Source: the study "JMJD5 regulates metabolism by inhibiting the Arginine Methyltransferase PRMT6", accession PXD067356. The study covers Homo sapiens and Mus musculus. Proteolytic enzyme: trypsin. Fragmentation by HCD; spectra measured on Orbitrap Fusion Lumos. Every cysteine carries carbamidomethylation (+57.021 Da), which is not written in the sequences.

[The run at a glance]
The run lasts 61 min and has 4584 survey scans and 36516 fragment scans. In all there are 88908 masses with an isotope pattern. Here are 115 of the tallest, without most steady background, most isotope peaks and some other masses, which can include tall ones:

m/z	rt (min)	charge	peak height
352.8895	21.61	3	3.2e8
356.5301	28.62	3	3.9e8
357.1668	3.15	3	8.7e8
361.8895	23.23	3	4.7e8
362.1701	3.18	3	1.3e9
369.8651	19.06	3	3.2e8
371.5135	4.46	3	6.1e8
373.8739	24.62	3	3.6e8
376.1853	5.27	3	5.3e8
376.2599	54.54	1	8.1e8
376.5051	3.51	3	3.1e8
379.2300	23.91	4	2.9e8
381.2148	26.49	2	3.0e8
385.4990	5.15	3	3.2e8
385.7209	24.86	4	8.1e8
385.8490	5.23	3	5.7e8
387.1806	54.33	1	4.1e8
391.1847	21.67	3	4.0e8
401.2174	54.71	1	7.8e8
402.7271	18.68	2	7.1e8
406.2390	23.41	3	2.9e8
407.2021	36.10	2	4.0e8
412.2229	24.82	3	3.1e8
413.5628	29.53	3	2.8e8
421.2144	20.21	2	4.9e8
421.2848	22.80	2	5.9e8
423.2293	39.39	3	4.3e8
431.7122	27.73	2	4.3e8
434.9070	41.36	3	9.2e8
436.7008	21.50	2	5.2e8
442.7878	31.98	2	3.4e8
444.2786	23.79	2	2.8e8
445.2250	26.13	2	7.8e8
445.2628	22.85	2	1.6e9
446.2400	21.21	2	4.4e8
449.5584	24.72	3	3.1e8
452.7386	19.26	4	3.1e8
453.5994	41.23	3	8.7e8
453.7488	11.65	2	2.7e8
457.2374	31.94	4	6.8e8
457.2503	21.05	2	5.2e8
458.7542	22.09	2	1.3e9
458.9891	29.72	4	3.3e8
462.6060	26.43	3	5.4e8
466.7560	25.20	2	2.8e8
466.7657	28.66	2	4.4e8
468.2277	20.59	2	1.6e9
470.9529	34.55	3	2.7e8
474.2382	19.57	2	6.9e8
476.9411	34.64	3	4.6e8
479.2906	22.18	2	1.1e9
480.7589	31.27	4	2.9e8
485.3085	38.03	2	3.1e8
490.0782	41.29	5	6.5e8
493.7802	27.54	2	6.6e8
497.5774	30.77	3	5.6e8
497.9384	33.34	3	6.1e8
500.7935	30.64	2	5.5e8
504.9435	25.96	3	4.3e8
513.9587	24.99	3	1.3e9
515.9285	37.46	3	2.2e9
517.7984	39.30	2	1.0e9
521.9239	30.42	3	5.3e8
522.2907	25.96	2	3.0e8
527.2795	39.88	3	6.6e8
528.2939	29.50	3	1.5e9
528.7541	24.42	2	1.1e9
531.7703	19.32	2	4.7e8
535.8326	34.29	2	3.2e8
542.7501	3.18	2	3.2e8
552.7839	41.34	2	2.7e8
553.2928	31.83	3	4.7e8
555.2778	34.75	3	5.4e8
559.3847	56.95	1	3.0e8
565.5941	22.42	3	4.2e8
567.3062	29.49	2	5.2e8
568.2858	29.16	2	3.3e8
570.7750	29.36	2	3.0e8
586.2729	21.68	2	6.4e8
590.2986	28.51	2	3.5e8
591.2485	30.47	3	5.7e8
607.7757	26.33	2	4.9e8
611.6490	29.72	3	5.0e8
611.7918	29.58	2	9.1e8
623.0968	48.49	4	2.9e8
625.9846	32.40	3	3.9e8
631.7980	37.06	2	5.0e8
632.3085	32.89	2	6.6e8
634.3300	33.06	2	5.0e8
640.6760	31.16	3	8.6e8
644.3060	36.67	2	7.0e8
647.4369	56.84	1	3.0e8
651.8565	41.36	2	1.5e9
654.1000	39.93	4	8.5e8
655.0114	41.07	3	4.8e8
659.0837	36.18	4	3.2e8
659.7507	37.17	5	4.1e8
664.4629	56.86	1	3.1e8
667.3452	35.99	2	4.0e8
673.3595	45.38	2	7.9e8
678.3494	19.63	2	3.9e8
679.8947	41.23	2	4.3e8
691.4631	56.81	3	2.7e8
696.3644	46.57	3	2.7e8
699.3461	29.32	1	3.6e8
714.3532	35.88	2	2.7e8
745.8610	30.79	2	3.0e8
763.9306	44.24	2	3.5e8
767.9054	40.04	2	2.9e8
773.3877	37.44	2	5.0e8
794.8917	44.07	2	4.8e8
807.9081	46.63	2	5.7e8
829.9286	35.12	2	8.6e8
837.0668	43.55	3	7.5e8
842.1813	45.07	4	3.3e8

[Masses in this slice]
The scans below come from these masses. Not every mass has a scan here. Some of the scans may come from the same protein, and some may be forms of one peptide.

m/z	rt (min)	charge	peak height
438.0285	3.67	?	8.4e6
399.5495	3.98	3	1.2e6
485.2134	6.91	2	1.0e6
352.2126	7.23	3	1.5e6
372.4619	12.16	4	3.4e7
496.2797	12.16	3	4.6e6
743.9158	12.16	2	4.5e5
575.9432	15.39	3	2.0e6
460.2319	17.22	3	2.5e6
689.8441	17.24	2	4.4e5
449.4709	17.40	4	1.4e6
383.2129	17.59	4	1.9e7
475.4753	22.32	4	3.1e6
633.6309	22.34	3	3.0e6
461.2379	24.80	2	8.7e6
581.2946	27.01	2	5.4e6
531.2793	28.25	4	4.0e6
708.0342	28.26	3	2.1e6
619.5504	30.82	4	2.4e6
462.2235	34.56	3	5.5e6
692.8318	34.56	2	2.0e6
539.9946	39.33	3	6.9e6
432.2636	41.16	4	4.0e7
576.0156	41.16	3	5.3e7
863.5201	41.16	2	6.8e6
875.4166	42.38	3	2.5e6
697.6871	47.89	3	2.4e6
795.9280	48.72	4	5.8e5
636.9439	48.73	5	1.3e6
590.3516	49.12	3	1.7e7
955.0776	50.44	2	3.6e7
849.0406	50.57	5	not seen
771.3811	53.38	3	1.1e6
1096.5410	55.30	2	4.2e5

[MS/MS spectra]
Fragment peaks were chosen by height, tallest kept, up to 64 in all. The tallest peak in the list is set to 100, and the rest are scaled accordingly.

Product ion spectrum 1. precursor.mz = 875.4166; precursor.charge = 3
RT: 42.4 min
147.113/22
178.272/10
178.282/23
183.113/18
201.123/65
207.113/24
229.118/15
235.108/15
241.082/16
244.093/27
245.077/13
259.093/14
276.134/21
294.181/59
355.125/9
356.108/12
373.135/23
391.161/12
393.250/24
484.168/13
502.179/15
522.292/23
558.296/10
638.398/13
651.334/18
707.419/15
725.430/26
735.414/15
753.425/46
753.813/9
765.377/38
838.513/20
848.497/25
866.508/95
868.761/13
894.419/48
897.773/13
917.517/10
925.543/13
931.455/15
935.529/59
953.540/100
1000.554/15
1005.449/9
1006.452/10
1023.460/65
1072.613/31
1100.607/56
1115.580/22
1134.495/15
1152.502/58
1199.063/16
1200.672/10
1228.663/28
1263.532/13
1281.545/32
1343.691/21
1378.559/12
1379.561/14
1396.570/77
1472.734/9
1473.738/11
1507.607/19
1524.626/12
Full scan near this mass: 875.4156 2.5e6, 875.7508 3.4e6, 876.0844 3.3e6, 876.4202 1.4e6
Peaks accounted for:
147.113: y1
294.181: y2
393.250: y3
522.292: y4
651.334: y5
765.377: y6
894.419: y7
1023.460: y8
1152.502: y9
1281.545: y10
1396.570: y11
1524.626: y12
229.118: b2
753.425: b7
866.508: b8
953.540: b9
1100.607: b10
1228.663: b11
1343.691: b12
1472.734: b13
1005.449: y8-H2O
1134.495: y9-H2O
1263.532: y10-H2O
1378.559: y11-H2O
1507.607: y12-NH3
753.813: y12-H2O++
735.414: b7-H2O
848.497: b8-H2O
935.529: b9-H2O
201.123: a2
725.430: a7
838.513: a8
925.543: a9
1072.613: a10
1200.672: a11
207.113: SF-CO internal
235.108: SF internal
241.082: EE-H2O internal
244.093: QD internal
245.077: DE internal
259.093: EE internal
276.134: FQ internal
355.125: QDE-H2O internal
373.135: QDE internal
391.161: FQD internal
502.179: QDEE internal
638.398: PRASLL internal
1006.452: y8-H2O 13C
1379.561: y11-H2O 13C
1473.738: b13 13C
Possible peptides:
1. EVPRASLLSFQDEEEENEEVFK | firm, 99%
Protein: PAX3- and PAX7-binding protein 1 (PAXBP1, Q9Y5B6)

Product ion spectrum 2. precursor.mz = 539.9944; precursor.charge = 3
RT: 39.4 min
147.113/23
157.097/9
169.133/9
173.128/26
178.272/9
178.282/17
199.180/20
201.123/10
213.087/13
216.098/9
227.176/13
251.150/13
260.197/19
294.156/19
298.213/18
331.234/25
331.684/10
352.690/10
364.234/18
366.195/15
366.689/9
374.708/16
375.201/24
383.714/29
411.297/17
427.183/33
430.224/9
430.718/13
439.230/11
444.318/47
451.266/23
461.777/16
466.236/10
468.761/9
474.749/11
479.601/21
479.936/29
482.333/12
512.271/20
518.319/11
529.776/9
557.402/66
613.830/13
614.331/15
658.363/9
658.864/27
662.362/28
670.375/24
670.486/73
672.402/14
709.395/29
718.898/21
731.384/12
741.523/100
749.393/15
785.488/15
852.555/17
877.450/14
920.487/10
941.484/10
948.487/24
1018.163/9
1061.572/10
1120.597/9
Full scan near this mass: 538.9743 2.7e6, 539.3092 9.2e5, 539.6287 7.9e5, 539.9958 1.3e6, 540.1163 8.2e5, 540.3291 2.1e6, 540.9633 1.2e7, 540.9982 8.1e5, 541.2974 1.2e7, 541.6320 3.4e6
Peaks accounted for:
147.113: y1
260.197: y2
331.234: y3
444.318: y4
557.402: y5
670.486: y6
741.523: y7
227.176: b2
364.234: b3
451.266: b4
662.362: b6
331.684: b6++
749.393: b7
375.201: b7++
877.450: b8
439.230: b8++
948.487: b9
474.749: b9++
1061.572: b10
852.555: y8-NH3
731.384: b7-H2O
366.195: b7-H2O++
366.689: b7-NH3++
430.224: b8-H2O++
430.718: b8-NH3++
466.236: b9-NH3++
199.180: a2
216.098: SQ internal
251.150: LH internal
298.213: ALI internal
411.297: ALIL internal
Possible peptides:
1. ILHSPNSQALILALK | firm, 99%
Protein: Centrosomal protein CEP57L1 (CEP57L1, Q8IYX8)

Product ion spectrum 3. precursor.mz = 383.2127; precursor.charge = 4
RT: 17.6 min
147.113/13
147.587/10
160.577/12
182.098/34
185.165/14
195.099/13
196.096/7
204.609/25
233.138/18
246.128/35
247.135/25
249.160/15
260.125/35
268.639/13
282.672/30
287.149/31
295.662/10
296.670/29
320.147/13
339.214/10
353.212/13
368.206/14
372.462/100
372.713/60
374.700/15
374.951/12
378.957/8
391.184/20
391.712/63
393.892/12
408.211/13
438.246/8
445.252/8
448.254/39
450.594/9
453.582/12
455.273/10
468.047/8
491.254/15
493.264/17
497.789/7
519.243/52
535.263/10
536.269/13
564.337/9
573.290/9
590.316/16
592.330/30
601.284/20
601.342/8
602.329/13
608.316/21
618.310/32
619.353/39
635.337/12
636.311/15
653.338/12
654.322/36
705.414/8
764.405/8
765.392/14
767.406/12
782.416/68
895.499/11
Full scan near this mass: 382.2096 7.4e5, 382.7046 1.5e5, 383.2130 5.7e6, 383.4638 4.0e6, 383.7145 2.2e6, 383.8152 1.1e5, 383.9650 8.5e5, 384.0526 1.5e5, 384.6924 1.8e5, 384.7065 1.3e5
Peaks accounted for:
147.113: y1
619.353: y5
782.416: y6
391.712: y6++
895.499: y7
448.254: y7++
497.789: y8++
450.594: y11+++
408.211: b3
204.609: b3++
536.269: b4
268.639: b4++
635.337: b5
601.342: y5-H2O
602.329: y5-NH3
764.405: y6-H2O
765.392: y6-NH3
320.147: b2-NH3
160.577: b2-NH3++
391.184: b3-NH3
196.096: b3-NH3++
519.243: b4-NH3
260.125: b4-NH3++
618.310: b5-NH3
378.957: parent-NH3++++
455.273: RAQV internal
535.263: YTRN internal
Possible peptides:
1. (carb)-HRAQVIYTRNTK | good, 85%
Protein: Small ribosomal subunit protein eS25 (RPS25, P62851)

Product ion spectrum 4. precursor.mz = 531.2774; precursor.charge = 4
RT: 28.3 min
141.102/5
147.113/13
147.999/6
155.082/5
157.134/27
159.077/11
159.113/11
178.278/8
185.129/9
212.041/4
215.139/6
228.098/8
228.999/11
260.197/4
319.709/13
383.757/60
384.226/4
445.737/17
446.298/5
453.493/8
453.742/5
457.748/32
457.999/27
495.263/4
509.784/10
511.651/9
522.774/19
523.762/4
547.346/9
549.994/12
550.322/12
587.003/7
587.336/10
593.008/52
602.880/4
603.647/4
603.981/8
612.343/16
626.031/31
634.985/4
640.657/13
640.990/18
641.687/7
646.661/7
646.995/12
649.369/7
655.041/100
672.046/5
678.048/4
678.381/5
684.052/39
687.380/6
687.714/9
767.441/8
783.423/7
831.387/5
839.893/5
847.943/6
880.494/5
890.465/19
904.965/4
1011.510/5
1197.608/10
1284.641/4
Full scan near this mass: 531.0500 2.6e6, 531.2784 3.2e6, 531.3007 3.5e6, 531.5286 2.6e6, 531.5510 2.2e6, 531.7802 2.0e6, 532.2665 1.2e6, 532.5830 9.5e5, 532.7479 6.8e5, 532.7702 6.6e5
Peaks accounted for:
147.113: y1
260.197: y2
767.441: y6
384.226: y6++
783.423: y13++
847.943: y14++
904.965: y15++
603.647: y15+++
646.661: y16+++
185.129: b2
157.134: a2
603.981: y15+++ 13C
646.995: y16+++ 13C
Possible peptides:
1. ALENETNERNLAHQELIK | good, 90%
Protein: Centrosomal protein CEP57L1 (CEP57L1, Q8IYX8)

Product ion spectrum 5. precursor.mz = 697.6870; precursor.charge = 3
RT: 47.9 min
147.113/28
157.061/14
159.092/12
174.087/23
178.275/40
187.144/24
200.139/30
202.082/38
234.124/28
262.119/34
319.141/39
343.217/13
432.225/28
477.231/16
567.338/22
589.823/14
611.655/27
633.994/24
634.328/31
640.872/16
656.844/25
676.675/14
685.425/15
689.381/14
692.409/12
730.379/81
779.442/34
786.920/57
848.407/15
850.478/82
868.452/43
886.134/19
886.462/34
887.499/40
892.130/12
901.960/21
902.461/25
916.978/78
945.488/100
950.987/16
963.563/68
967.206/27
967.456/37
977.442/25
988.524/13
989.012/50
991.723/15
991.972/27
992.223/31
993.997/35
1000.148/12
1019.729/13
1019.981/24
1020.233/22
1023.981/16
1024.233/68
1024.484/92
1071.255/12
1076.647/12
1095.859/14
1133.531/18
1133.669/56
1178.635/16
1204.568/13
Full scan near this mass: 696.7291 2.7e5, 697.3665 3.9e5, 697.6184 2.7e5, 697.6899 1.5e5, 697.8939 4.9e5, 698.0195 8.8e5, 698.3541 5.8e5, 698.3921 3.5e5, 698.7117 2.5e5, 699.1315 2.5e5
Peaks accounted for:
147.113: y1
656.844: y10++
730.379: y11++
786.920: y12++
868.452: y13++
916.978: y14++
611.655: y14+++
945.488: y15++
989.012: y16++
202.082: b2
432.225: y7-H2O++
174.087: a2
159.092: imm W
Possible peptides:
1. NSGPYLFFQRQFWSSVK | firm, 99%
Protein: PAX3- and PAX7-binding protein 1 (PAXBP1, Q9Y5B6)

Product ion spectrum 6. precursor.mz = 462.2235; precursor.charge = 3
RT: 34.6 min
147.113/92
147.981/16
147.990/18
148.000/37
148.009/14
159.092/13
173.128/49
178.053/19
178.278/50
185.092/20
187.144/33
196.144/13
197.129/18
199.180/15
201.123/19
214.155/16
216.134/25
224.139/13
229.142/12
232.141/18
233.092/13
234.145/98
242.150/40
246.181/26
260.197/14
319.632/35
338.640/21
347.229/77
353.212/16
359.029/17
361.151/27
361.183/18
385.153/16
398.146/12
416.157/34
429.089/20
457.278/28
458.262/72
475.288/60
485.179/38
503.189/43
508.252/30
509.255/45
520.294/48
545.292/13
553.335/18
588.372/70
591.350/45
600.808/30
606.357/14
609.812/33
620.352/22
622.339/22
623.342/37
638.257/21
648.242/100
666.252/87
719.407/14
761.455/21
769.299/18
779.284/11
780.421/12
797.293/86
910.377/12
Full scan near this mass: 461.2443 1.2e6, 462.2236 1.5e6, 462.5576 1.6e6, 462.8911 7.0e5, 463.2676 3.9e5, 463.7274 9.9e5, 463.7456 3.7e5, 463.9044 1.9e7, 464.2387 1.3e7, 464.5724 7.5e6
Peaks accounted for:
147.113: y1
234.145: y2
347.229: y3
475.288: y4
588.372: y5
719.407: y6
416.157: b3
503.189: b4
666.252: b5
797.293: b6
910.377: b7
216.134: y2-H2O
457.278: y4-H2O
458.262: y4-NH3
229.142: y4-H2O++
398.146: b3-H2O
485.179: b4-H2O
648.242: b5-H2O
779.284: b6-H2O
638.257: a5
769.299: a6
173.128: IS-CO internal
201.123: IS internal
214.155: LQ-CO internal
242.150: LQ internal
Possible peptides:
1. DYHSYMLQISK | firm, 99%
Protein: STAGA complex 65 subunit gamma (SUPT7L, O94864)

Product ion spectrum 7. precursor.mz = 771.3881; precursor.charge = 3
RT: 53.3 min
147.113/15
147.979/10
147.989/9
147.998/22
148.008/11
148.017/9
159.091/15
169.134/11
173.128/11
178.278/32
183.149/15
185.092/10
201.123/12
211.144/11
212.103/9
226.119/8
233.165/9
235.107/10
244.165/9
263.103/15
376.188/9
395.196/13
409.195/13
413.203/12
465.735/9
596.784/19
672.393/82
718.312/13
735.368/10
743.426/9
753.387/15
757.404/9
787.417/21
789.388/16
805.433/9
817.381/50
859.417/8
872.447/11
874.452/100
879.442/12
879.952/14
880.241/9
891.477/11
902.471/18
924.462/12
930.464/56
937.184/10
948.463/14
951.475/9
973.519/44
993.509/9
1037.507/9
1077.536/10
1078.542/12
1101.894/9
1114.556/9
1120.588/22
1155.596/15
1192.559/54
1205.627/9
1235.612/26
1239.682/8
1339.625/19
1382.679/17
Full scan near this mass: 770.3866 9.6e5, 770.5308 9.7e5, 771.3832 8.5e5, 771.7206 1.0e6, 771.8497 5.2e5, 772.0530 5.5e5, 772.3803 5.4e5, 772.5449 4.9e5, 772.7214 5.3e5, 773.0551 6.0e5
Peaks accounted for:
147.113: y1
672.393: y6
787.417: y7
874.452: y8
973.519: y9
1120.588: y10
1235.612: y11
1382.679: y12
718.312: b5
817.381: b6
409.195: b6++
930.464: b7
465.735: b7++
1077.536: b8
1192.559: b9
596.784: b9++
1339.625: b10
789.388: a6
902.471: a7
173.128: LS-CO internal
183.149: PL-CO internal
201.123: LS internal
211.144: PL internal
235.107: FD-CO internal
263.103: FD internal
376.188: LFD internal
413.203: SDPL internal
1078.542: b8 13C
Possible peptides:
1. LRQCCVLFDFVSDPLSDLK | firm, 99%
Protein: Serine/threonine-protein phosphatase 2A 56 kDa regulatory subunit gamma isoform (PPP2R5C, Q13362) (or a close relative)

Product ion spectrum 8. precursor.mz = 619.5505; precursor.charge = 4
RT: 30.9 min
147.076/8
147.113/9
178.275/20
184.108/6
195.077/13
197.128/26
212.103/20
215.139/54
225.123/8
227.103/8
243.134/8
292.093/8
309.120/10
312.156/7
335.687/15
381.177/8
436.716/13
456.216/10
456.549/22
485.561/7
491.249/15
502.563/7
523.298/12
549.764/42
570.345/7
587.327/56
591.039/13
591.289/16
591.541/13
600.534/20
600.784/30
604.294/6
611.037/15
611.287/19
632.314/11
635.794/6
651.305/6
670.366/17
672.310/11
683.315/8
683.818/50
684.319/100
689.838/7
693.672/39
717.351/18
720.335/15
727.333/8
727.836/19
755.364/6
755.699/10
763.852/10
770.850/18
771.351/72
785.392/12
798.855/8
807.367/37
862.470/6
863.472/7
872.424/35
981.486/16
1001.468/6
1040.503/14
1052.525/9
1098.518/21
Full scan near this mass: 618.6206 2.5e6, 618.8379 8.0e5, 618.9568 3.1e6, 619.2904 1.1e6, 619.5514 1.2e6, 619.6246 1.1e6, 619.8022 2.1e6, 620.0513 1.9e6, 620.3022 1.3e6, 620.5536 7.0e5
Peaks accounted for:
147.113: y1
523.298: y4
670.366: y5
335.687: y5++
785.392: y6
872.424: y7
436.716: y7++
1001.468: y8
1098.518: y9
549.764: y9++
693.672: y17+++
717.351: y18+++
755.364: y19+++
591.039: y20++++
212.103: b2
195.077: b2-NH3
309.120: b3-NH3
184.108: a2
591.289: y20++++ 13C
591.541: y20++++ 13C2
755.699: y19+++ 13C
Possible peptides:
1. NPNAPFQIRHSDPESDFYRGK | firm, 99%
Protein: STAGA complex 65 subunit gamma (SUPT7L, O94864)

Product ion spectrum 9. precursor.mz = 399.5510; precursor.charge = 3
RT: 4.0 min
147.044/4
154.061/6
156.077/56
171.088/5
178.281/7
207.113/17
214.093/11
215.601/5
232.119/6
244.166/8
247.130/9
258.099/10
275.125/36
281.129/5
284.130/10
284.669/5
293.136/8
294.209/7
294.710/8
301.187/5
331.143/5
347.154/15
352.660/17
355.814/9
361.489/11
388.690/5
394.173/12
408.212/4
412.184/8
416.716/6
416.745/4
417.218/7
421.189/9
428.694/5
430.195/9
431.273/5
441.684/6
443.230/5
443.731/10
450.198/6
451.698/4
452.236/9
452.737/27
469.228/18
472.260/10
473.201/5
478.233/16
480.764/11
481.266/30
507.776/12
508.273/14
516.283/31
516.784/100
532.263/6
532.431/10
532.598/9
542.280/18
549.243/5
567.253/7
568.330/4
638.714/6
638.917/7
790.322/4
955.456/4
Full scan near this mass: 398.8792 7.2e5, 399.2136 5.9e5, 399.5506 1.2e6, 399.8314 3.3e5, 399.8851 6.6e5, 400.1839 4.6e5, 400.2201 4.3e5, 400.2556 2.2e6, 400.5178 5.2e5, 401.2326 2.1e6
Peaks accounted for:
431.273: y3
568.330: y4
284.669: y4++
955.456: y7
478.233: y7++
542.280: y8++
469.228: y7-H2O++
Possible peptides:
1. LKEEEHQRK | good, 90%
Protein: Centrosomal protein CEP57L1 (CEP57L1, Q8IYX8)

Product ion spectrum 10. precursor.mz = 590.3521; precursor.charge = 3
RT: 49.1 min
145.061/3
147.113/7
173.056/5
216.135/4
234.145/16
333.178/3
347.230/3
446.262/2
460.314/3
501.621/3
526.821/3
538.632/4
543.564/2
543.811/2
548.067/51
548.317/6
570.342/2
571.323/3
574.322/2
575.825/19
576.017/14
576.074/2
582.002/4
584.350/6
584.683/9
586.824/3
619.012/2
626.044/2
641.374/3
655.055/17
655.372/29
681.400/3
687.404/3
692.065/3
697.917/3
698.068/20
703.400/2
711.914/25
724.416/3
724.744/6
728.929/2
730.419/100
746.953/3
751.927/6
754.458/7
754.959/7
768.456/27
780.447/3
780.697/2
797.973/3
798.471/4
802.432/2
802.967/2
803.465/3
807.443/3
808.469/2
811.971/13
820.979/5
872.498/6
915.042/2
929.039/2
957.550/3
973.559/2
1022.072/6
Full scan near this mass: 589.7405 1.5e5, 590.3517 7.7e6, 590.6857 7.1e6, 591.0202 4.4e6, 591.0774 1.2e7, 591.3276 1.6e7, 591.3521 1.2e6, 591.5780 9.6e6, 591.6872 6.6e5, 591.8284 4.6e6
Peaks accounted for:
147.113: y1
234.145: y2
347.230: y3
460.314: y4
728.929: y14++
570.342: b5
641.374: b6
526.821: b10++
655.372: b12++
711.914: b13++
768.456: b14++
811.971: b15++
216.135: y2-H2O
797.973: y15-H2O++
798.471: y15-NH3++
780.447: b7-NH3
703.400: b13-NH3++
802.967: b15-H2O++
803.465: b15-NH3++
584.350: parent-H2O+++
584.683: parent-H2O+++ 13C
Possible peptides:
1. (carb)-IRGSLARAALQELLSK | fair, 70%
Protein: Small ribosomal subunit protein eS25 (RPS25, P62851), if the peptide is right

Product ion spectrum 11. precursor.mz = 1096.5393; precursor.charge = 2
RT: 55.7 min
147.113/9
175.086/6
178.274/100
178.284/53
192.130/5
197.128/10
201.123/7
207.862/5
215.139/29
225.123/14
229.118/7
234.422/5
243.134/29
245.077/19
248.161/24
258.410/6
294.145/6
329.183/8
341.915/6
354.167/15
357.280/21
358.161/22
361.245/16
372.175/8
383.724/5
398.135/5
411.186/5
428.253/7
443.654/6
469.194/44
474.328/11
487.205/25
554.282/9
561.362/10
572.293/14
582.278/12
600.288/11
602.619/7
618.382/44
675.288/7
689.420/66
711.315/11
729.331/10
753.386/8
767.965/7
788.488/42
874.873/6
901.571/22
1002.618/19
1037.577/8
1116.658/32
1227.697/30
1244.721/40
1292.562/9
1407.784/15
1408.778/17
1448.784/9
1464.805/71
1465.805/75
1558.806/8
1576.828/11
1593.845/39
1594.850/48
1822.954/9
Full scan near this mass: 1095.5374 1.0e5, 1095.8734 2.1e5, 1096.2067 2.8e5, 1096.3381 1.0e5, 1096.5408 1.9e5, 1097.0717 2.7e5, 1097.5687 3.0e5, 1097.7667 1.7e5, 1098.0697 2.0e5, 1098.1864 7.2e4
Peaks accounted for: nothing assigned
Possible peptides: unidentified
A peptide near this m/z would explain some peaks: ELEDLEGYQNTIVAGSLITK/2 at m/z 1097.07, with y1 147.113, b2 243.134, y2 248.161, y3 361.245, b3 372.175, y4 474.328, b4 487.205, y5 561.362, b5 600.288, y6 618.382, y7 689.420, b6 729.331, y8 788.488, y9 901.571, y10 1002.618, y11 1116.658, y12 1244.721, b11 1292.562, y13 1407.784, y14 1464.805, y15 1593.845

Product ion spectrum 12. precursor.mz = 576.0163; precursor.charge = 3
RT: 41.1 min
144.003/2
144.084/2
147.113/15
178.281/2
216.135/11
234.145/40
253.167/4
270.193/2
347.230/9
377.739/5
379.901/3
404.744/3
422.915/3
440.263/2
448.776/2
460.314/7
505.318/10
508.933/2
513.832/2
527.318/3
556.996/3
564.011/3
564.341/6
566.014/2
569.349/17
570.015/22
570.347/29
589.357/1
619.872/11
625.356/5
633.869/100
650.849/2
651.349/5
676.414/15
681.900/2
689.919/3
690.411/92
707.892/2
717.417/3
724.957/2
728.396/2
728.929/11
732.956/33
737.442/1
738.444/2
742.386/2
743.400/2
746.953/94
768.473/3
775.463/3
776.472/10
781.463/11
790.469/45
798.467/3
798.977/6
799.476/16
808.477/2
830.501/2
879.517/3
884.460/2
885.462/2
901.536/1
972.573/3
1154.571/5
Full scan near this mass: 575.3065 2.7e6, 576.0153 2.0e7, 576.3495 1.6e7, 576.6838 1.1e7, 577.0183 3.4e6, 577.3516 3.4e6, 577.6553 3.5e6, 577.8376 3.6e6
Peaks accounted for:
147.113: y1
234.145: y2
347.230: y3
460.314: y4
589.357: y5
717.417: y6
830.501: y7
901.536: y8
972.573: y9
728.929: y14++
270.193: b2
377.739: b7++
448.776: b9++
505.318: b10++
569.349: b11++
633.869: b12++
690.411: b13++
746.953: b14++
790.469: b15++
216.135: y2-H2O
798.467: y15-NH3++
253.167: b2-NH3
737.442: b7-NH3
808.477: b8-NH3
404.744: b8-NH3++
879.517: b9-NH3
440.263: b9-NH3++
625.356: b12-NH3++
681.900: b13-NH3++
738.444: b14-NH3++
781.463: b15-H2O++
570.015: parent-H2O+++
570.347: parent-NH3+++
Possible peptides:
1. IRGSLARAALQELLSK | firm, 99%
Protein: Small ribosomal subunit protein eS25 (RPS25, P62851)

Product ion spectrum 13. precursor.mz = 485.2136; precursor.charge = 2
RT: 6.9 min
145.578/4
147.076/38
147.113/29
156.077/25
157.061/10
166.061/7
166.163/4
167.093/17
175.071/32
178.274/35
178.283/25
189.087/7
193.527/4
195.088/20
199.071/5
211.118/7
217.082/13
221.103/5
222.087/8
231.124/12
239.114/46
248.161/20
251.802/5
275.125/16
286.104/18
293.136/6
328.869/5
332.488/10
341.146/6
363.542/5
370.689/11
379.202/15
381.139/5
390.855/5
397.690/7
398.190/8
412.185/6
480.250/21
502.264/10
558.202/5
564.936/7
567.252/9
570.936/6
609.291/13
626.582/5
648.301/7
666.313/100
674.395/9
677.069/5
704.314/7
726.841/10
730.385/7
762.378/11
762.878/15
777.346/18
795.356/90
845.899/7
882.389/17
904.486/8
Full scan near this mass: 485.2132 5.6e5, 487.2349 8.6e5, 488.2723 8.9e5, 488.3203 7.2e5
Peaks accounted for:
147.113: y1
248.161: y2
379.202: y3
480.250: y4
609.291: y5
666.313: y6
795.356: y7
882.389: y8
175.071: b2
648.301: y6-H2O
777.346: y7-H2O
157.061: b2-H2O
286.104: b3-H2O
147.076: a2
189.087: SE-CO internal
199.071: SE-H2O internal
217.082: SE internal
Possible peptides:
1. SSEGETMTK | firm, 99%
Protein: Zinc finger transcription factor Trps1 (TRPS1, Q9UHF7)

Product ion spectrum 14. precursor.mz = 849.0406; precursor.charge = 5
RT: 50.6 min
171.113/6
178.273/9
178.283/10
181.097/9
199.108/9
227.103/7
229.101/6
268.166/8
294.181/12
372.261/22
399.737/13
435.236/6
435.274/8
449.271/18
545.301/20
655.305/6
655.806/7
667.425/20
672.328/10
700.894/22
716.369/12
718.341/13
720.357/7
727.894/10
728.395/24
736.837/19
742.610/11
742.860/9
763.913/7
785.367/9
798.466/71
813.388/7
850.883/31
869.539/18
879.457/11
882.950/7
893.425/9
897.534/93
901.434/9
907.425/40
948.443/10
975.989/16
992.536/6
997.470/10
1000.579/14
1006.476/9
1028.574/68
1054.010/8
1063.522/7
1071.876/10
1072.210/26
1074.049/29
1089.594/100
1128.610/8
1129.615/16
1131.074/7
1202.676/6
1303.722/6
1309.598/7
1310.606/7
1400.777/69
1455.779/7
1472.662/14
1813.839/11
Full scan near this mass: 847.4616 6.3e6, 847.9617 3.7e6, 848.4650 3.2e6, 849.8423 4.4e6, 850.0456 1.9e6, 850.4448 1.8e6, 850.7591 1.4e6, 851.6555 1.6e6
Peaks accounted for:
372.261: y3
879.457: y8
992.536: y9
1089.594: y10
545.301: y10++
1202.676: y11
1303.722: y12
1400.777: y13
700.894: y13++
1071.876: y30+++
667.425: b7
798.466: b8
399.737: b8++
897.534: b9
449.271: b9++
1028.574: b10
869.539: a9
1000.579: a10
171.113: PT-CO internal
181.097: PT-H2O internal
199.108: PT internal
227.103: PE internal
229.101: MP internal
1072.210: y30+++ 13C
Possible peptides:
1. LLRAGGVMVMPEGADTVSRPSPDYPMLPTIPLSAFSDPKK | good, 90%
Protein: Protein ENL (MLLT1, Q03111)

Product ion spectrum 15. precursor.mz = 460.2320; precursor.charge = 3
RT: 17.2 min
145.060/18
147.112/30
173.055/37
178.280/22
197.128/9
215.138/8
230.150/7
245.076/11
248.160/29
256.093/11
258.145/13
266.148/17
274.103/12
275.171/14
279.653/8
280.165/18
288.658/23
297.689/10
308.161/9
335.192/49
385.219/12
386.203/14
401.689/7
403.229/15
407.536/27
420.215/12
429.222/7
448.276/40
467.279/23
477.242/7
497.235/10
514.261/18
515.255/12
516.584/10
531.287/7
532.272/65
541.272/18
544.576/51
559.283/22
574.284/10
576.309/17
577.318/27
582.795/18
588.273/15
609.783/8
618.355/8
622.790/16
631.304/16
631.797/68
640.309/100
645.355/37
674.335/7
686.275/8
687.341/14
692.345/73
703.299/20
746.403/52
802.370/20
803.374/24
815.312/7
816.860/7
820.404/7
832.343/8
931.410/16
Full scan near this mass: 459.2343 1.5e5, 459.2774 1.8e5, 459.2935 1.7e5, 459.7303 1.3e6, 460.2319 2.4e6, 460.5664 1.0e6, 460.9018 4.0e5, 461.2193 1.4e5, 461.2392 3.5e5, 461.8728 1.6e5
Peaks accounted for:
147.112: y1
248.160: y2
335.192: y3
448.276: y4
577.318: y5
692.345: y6
820.404: y7
582.795: y10++
640.309: y11++
559.283: b5
687.341: b6
802.370: b7
401.689: b7++
931.410: b8
230.150: y2-H2O
674.335: y6-H2O
803.374: y7-NH3
574.284: y10-NH3++
631.304: y11-H2O++
631.797: y11-NH3++
541.272: b5-H2O
531.287: a5
245.076: DE internal
Possible peptides:
1. VDRSTQDELSTK | firm, 99%
Protein: Zinc finger transcription factor Trps1 (TRPS1, Q9UHF7)

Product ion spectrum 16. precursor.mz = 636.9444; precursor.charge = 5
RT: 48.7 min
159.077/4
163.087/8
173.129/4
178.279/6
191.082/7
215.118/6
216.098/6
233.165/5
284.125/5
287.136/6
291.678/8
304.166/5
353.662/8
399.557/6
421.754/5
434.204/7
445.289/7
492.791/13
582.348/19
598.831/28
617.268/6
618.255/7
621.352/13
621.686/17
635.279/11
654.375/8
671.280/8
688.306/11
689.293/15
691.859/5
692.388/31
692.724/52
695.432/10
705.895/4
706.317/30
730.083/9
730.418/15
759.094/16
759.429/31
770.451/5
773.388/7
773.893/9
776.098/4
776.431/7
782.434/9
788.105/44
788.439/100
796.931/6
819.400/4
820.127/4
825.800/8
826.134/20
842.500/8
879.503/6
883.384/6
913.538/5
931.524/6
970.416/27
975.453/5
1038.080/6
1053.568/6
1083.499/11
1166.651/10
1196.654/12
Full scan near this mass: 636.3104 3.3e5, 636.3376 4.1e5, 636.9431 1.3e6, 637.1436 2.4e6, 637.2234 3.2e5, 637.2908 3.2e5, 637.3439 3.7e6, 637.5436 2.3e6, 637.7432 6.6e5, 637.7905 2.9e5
Peaks accounted for:
445.289: y4
582.348: y5
291.678: y5++
695.432: y6
842.500: y7
421.754: y7++
913.538: y8
492.791: y9++
1196.654: y11
598.831: y11++
399.557: y11+++
796.931: y15++
931.524: y17++
621.352: y17+++
654.375: y18+++
1038.080: y19++
692.388: y19+++
730.083: y20+++
759.094: y21+++
788.105: y22+++
825.800: y23+++
159.077: b2
216.098: b3
287.136: b4
434.204: b5
635.279: b7
706.317: b8
819.400: b9
617.268: b7-H2O
618.255: b7-NH3
688.306: b8-H2O
689.293: b8-NH3
975.453: b11-H2O
284.125: PGE internal
621.686: y17+++ 13C
692.724: y19+++ 13C
730.418: y20+++ 13C
759.429: y21+++ 13C
788.439: y22+++ 13C
826.134: y23+++ 13C
Possible peptides:
1. TGGAFSNALSSLNVLRPGEIPDAAFIHAARK | firm, 99%
Protein: PAX3- and PAX7-binding protein 1 (PAXBP1, Q9Y5B6)

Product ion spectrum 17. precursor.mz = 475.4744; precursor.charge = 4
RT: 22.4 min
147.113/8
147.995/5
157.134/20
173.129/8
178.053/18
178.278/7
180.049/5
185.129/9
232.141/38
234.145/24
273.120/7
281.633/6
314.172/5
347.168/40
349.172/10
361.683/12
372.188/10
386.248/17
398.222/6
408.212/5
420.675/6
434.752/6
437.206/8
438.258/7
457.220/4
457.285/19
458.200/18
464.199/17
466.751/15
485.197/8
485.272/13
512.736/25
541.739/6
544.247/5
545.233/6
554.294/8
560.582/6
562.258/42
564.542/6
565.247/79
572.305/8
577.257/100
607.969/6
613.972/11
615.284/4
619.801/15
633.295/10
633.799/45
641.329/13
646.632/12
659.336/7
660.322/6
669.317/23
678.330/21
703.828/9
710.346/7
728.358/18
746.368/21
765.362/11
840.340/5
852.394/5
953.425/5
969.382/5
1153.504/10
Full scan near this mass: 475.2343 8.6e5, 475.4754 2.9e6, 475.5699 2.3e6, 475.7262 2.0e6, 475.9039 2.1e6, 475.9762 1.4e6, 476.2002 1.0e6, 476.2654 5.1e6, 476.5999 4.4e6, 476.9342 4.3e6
Peaks accounted for:
232.141: y2
347.168: y3
562.258: y5
281.633: y5++
633.295: y6
185.129: b2
314.172: b3
512.736: b9++
1153.504: b10
577.257: b10++
633.799: b11++
669.317: b12++
457.220: y4-H2O
458.200: y4-NH3
544.247: y5-H2O
545.233: y5-NH3
273.120: y5-NH3++
615.284: y6-H2O
703.828: b13-H2O++
157.134: a2
Possible peptides:
1. ALEAHCRADELASQDGR | firm, 99%
Protein: Serine/threonine-protein phosphatase 2A 56 kDa regulatory subunit gamma isoform (PPP2R5C, Q13362)

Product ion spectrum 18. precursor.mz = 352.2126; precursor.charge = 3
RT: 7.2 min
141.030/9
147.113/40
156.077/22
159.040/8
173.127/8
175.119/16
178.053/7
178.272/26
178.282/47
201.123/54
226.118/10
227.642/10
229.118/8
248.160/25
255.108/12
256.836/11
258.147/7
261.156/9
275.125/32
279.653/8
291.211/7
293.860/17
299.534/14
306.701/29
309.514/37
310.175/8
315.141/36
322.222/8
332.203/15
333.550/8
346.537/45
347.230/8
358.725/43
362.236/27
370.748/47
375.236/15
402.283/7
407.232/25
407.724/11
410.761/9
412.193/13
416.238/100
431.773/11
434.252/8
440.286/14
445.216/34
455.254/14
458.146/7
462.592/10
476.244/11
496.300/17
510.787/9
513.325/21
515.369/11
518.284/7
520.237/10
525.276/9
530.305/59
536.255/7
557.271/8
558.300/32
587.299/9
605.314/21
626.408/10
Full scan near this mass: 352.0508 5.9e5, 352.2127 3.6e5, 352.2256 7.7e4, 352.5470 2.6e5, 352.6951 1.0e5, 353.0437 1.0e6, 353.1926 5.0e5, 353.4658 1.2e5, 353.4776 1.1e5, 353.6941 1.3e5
Peaks accounted for:
147.113: y1
322.222: y5++
370.748: y6++
299.534: y7+++
159.040: b1
315.141: b2
412.193: b3
525.276: b4
513.325: y4-NH3
626.408: y5-NH3
362.236: y6-NH3++
440.286: y7-NH3++
346.537: parent-NH3+++
Possible peptides:
1. (carb)-DRPLARRK | good, 85%
Protein: Serine/threonine-protein phosphatase 2A 56 kDa regulatory subunit gamma isoform (PPP2R5C, Q13362)

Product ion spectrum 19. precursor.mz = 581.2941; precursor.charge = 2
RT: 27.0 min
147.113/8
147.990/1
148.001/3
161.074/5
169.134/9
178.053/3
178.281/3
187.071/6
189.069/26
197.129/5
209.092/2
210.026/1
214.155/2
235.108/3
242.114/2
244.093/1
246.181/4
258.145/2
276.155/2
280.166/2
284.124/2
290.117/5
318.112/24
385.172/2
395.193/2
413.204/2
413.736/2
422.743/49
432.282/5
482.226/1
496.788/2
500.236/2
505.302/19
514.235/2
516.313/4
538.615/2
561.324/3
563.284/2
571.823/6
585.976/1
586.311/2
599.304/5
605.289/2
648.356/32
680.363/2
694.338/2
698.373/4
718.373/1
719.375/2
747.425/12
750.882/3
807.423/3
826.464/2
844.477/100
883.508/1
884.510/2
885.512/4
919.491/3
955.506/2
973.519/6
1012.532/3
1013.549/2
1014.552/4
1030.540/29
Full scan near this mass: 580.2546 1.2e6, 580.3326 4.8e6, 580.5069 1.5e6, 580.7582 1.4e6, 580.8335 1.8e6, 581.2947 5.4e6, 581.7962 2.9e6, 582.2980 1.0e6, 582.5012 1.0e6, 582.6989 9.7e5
Peaks accounted for:
147.113: y1
246.181: y2
432.282: y4
561.324: y5
648.356: y6
747.425: y7
844.477: y8
422.743: y8++
973.519: y9
1030.540: y10
189.069: b2
318.112: b3
514.235: b5
826.464: y8-H2O
413.736: y8-H2O++
955.506: y9-H2O
1012.532: y10-H2O
161.074: a2
290.117: a3
169.134: PV-CO internal
187.071: GE internal
197.129: PV internal
284.124: GEP internal
413.204: EPVS internal
500.236: PVSES internal
599.304: PVSESV internal
Possible peptides:
1. MGEPVSESVVK | firm, 99%
Protein: Zinc finger transcription factor Trps1 (TRPS1, Q9UHF7)

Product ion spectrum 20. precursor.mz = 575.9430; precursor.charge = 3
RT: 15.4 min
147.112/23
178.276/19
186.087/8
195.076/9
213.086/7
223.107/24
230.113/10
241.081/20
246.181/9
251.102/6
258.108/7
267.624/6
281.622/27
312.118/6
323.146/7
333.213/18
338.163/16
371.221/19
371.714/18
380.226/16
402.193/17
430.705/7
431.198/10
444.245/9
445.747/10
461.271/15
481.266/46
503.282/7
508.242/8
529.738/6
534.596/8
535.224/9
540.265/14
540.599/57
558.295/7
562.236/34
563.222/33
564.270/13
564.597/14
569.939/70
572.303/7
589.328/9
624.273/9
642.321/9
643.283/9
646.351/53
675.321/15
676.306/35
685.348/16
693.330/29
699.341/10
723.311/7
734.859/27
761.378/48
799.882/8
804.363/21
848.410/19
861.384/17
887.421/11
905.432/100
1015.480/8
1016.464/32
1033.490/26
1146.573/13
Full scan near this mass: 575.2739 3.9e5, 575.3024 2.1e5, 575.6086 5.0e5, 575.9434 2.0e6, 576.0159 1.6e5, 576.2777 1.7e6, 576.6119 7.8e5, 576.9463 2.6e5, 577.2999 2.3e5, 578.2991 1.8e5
Peaks accounted for:
147.112: y1
246.181: y2
333.213: y3
461.271: y4
589.328: y5
646.351: y6
761.378: y7
848.410: y8
905.432: y9
1033.490: y10
1146.573: y11
642.321: y12++
699.341: y13++
734.859: y14++
258.108: b2
693.330: b6
444.245: y4-NH3
572.303: y5-NH3
887.421: y9-H2O
1015.480: y10-H2O
1016.464: y10-NH3
508.242: y10-H2O++
241.081: b2-NH3
312.118: b3-NH3
562.236: b5-H2O
563.222: b5-NH3
281.622: b5-H2O++
675.321: b6-H2O
676.306: b6-NH3
338.163: b6-H2O++
804.363: b7-NH3
402.193: b7-H2O++
861.384: b8-NH3
430.705: b8-H2O++
431.198: b8-NH3++
624.273: b12-H2O++
230.113: a2
569.939: parent-H2O+++
186.087: AN internal
323.146: ANH internal
Possible peptides:
1. QEANHLQGSDGQQSVK | firm, 99%
Protein: Zinc finger transcription factor Trps1 (TRPS1, Q9UHF7)

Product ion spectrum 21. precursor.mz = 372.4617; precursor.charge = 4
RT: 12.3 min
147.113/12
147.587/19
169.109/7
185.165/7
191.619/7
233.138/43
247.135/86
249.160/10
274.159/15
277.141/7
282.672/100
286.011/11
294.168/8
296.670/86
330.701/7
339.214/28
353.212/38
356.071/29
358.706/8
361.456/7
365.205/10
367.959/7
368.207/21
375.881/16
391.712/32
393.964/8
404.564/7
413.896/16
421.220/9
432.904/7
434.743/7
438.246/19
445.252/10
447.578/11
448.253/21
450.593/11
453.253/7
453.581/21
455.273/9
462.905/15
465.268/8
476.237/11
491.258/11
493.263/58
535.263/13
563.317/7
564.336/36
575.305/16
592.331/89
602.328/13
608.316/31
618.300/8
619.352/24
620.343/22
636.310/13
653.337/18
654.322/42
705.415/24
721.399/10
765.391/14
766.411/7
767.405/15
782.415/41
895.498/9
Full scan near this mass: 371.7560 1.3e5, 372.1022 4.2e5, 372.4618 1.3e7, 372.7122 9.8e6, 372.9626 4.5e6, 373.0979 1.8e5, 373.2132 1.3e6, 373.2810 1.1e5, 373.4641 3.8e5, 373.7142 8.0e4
Relative to scan 3, this peptide measures about 43.00 Da lighter. The peaks in common include scan 3's y1, y5, y6, y6++, y7, y7++ and y11+++. Moved by the same mass, divided by the ion's charge: that scan's b3 to 365.205, b4 to 493.263, b4++ to 247.135, b5 to 592.331.
Peaks accounted for:
147.113: y1
619.352: y5
782.415: y6
391.712: y6++
895.498: y7
448.253: y7++
450.593: y11+++
294.168: b2
147.587: b2++
365.205: b3
493.263: b4
247.135: b4++
592.331: b5
296.670: b5++
705.415: b6
353.212: b6++
434.743: b7++
563.317: b9++
375.881: b9+++
620.343: b10++
413.896: b10+++
447.578: b11+++
602.328: y5-NH3
765.391: y6-NH3
277.141: b2-NH3
476.237: b4-NH3
575.305: b5-NH3
465.268: a4
564.336: a5
367.959: parent-H2O++++
368.207: parent-NH3++++
421.220: YTR internal
455.273: RAQV internal
535.263: YTRN internal
Possible peptides:
1. HRAQVIYTRNTK | firm, 99%
Protein: Small ribosomal subunit protein eS25 (RPS25, P62851)

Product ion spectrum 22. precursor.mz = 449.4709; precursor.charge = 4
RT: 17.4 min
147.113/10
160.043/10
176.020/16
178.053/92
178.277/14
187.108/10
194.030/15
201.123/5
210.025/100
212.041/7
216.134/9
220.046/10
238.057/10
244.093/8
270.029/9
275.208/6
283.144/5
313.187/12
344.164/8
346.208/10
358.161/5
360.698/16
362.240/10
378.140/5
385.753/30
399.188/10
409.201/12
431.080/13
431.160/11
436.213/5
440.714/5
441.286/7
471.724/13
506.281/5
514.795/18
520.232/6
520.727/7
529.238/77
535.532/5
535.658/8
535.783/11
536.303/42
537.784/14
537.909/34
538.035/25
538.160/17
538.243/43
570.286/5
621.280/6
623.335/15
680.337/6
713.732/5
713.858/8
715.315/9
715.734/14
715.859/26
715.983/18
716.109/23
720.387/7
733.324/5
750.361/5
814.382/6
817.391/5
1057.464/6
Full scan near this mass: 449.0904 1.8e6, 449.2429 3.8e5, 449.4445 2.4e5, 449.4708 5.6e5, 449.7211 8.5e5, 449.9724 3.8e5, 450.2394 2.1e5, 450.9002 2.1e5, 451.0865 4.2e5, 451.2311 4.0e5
Peaks accounted for:
147.113: y1
275.208: y2
362.240: y3
536.303: y5
623.335: y6
720.387: y7
360.698: y7++
733.324: b6
538.243: b9++
216.134: y4-H2O++
378.140: b3-H2O
715.315: b6-H2O
358.161: b6-H2O++
814.382: b7-H2O
471.724: b8-H2O++
1057.464: b9-H2O
529.238: b9-H2O++
621.280: b11-H2O++
Possible peptides:
1. EEHSLHVQDPSSSSKK | good, 90%
Protein: Zinc finger transcription factor Trps1 (TRPS1, Q9UHF7)

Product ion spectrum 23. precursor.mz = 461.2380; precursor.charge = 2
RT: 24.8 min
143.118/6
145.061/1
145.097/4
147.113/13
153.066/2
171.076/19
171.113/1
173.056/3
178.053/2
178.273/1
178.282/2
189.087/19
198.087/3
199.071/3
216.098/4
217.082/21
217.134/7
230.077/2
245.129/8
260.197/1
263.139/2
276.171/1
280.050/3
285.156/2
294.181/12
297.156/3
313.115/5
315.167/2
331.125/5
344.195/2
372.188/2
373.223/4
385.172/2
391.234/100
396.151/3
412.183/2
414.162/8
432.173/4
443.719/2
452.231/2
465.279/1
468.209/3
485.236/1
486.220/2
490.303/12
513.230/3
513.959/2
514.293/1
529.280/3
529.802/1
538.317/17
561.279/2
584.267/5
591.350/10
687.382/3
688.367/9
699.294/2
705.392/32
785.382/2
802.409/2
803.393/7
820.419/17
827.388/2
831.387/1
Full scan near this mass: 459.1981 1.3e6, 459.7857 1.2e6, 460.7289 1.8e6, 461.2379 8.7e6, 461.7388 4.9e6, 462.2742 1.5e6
Peaks accounted for:
147.113: y1
294.181: y2
391.234: y3
490.303: y4
591.350: y5
705.392: y6
820.419: y7
217.082: b2
331.125: b3
432.173: b4
276.171: y2-H2O
373.223: y3-H2O
687.382: y6-H2O
688.367: y6-NH3
344.195: y6-H2O++
802.409: y7-H2O
803.393: y7-NH3
199.071: b2-H2O
313.115: b3-H2O
414.162: b4-H2O
513.230: b5-H2O
189.087: a2
452.231: parent-H2O++
198.087: NT-H2O internal
216.098: NT internal
217.134: PF-CO internal
230.077: DN internal
245.129: PF internal
297.156: NTV-H2O internal
315.167: NTV internal
Possible peptides:
1. TDNTVPFK | firm, 99%
Protein: PAX3- and PAX7-binding protein 1 (PAXBP1, Q9Y5B6)

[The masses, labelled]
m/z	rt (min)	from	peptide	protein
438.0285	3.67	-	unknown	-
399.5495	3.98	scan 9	LKEEEHQRK	CEP57L1
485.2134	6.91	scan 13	SSEGETMTK	TRPS1
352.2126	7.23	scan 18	(carb)-DRPLARRK	PPP2R5C
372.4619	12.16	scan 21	HRAQVIYTRNTK	RPS25
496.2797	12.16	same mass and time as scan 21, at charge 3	HRAQVIYTRNTK	RPS25
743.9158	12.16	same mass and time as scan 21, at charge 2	HRAQVIYTRNTK	RPS25
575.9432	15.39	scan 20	QEANHLQGSDGQQSVK	TRPS1
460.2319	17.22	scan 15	VDRSTQDELSTK	TRPS1
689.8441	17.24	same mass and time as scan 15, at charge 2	VDRSTQDELSTK	TRPS1
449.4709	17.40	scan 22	EEHSLHVQDPSSSSKK	TRPS1
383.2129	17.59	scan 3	(carb)-HRAQVIYTRNTK	RPS25
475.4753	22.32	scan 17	ALEAHCRADELASQDGR	PPP2R5C
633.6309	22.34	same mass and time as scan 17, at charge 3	ALEAHCRADELASQDGR	PPP2R5C
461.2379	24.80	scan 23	TDNTVPFK	PAXBP1
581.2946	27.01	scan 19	MGEPVSESVVK	TRPS1
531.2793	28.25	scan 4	ALENETNERNLAHQELIK	CEP57L1
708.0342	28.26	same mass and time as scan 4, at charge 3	ALENETNERNLAHQELIK	CEP57L1
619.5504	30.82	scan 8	NPNAPFQIRHSDPESDFYRGK	SUPT7L
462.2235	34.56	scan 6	DYHSYMLQISK	SUPT7L
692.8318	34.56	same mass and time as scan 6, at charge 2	DYHSYMLQISK	SUPT7L
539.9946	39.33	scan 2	ILHSPNSQALILALK	CEP57L1
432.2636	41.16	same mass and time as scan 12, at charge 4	IRGSLARAALQELLSK	RPS25
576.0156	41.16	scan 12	IRGSLARAALQELLSK	RPS25
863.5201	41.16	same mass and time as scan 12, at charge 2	IRGSLARAALQELLSK	RPS25
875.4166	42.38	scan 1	EVPRASLLSFQDEEEENEEVFK	PAXBP1
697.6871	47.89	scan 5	NSGPYLFFQRQFWSSVK	PAXBP1
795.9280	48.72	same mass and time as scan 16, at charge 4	TGGAFSNALSSLNVLRPGEIPDAAFIHAARK	PAXBP1
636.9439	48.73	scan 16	TGGAFSNALSSLNVLRPGEIPDAAFIHAARK	PAXBP1
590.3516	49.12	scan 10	(carb)-IRGSLARAALQELLSK (uncertain)	RPS25, if the peptide is right
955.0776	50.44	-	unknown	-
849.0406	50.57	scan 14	LLRAGGVMVMPEGADTVSRPSPDYPMLPTIPLSAFSDPKK	MLLT1
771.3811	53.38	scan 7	LRQCCVLFDFVSDPLSDLK	PPP2R5C (or a close relative)
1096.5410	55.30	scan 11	unknown	-

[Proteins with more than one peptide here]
- Scans 1, 5, 16 and 23: 4 peptides of PAX3- and PAX7-binding protein 1 (PAXBP1, Q9Y5B6). These scans cover residues 100-121, 200-230, 370-377 and 762-778 of its 917 residues.
- Scans 2, 4 and 9: 3 peptides of Centrosomal protein CEP57L1 (CEP57L1, Q8IYX8). These scans cover residues 46-60, 93-110 and 203-211 of its 460 residues.
- Scans 3, 12 and 21: 2 peptides of Small ribosomal subunit protein eS25 (RPS25, P62851). These scans cover residues 79-94 and 103-114 of its 125 residues. Scan 10 may belong here too.
- Scans 6 and 8: 2 peptides of STAGA complex 65 subunit gamma (SUPT7L, O94864). These scans cover residues 122-142 and 241-251 of its 414 residues.
- Scans 7, 17 and 18: 3 peptides of Serine/threonine-protein phosphatase 2A 56 kDa regulatory subunit gamma isoform (PPP2R5C, Q13362). These scans cover residues 46-64, 489-496 and 508-524 of its 524 residues. 1 of the peptides could also come from a close relative.
- Scans 13, 15, 19, 20 and 22: 5 peptides of Zinc finger transcription factor Trps1 (TRPS1, Q9UHF7). These scans cover residues 58-73, 489-497, 646-661, 756-766 and 1205-1216 of its 1281 residues.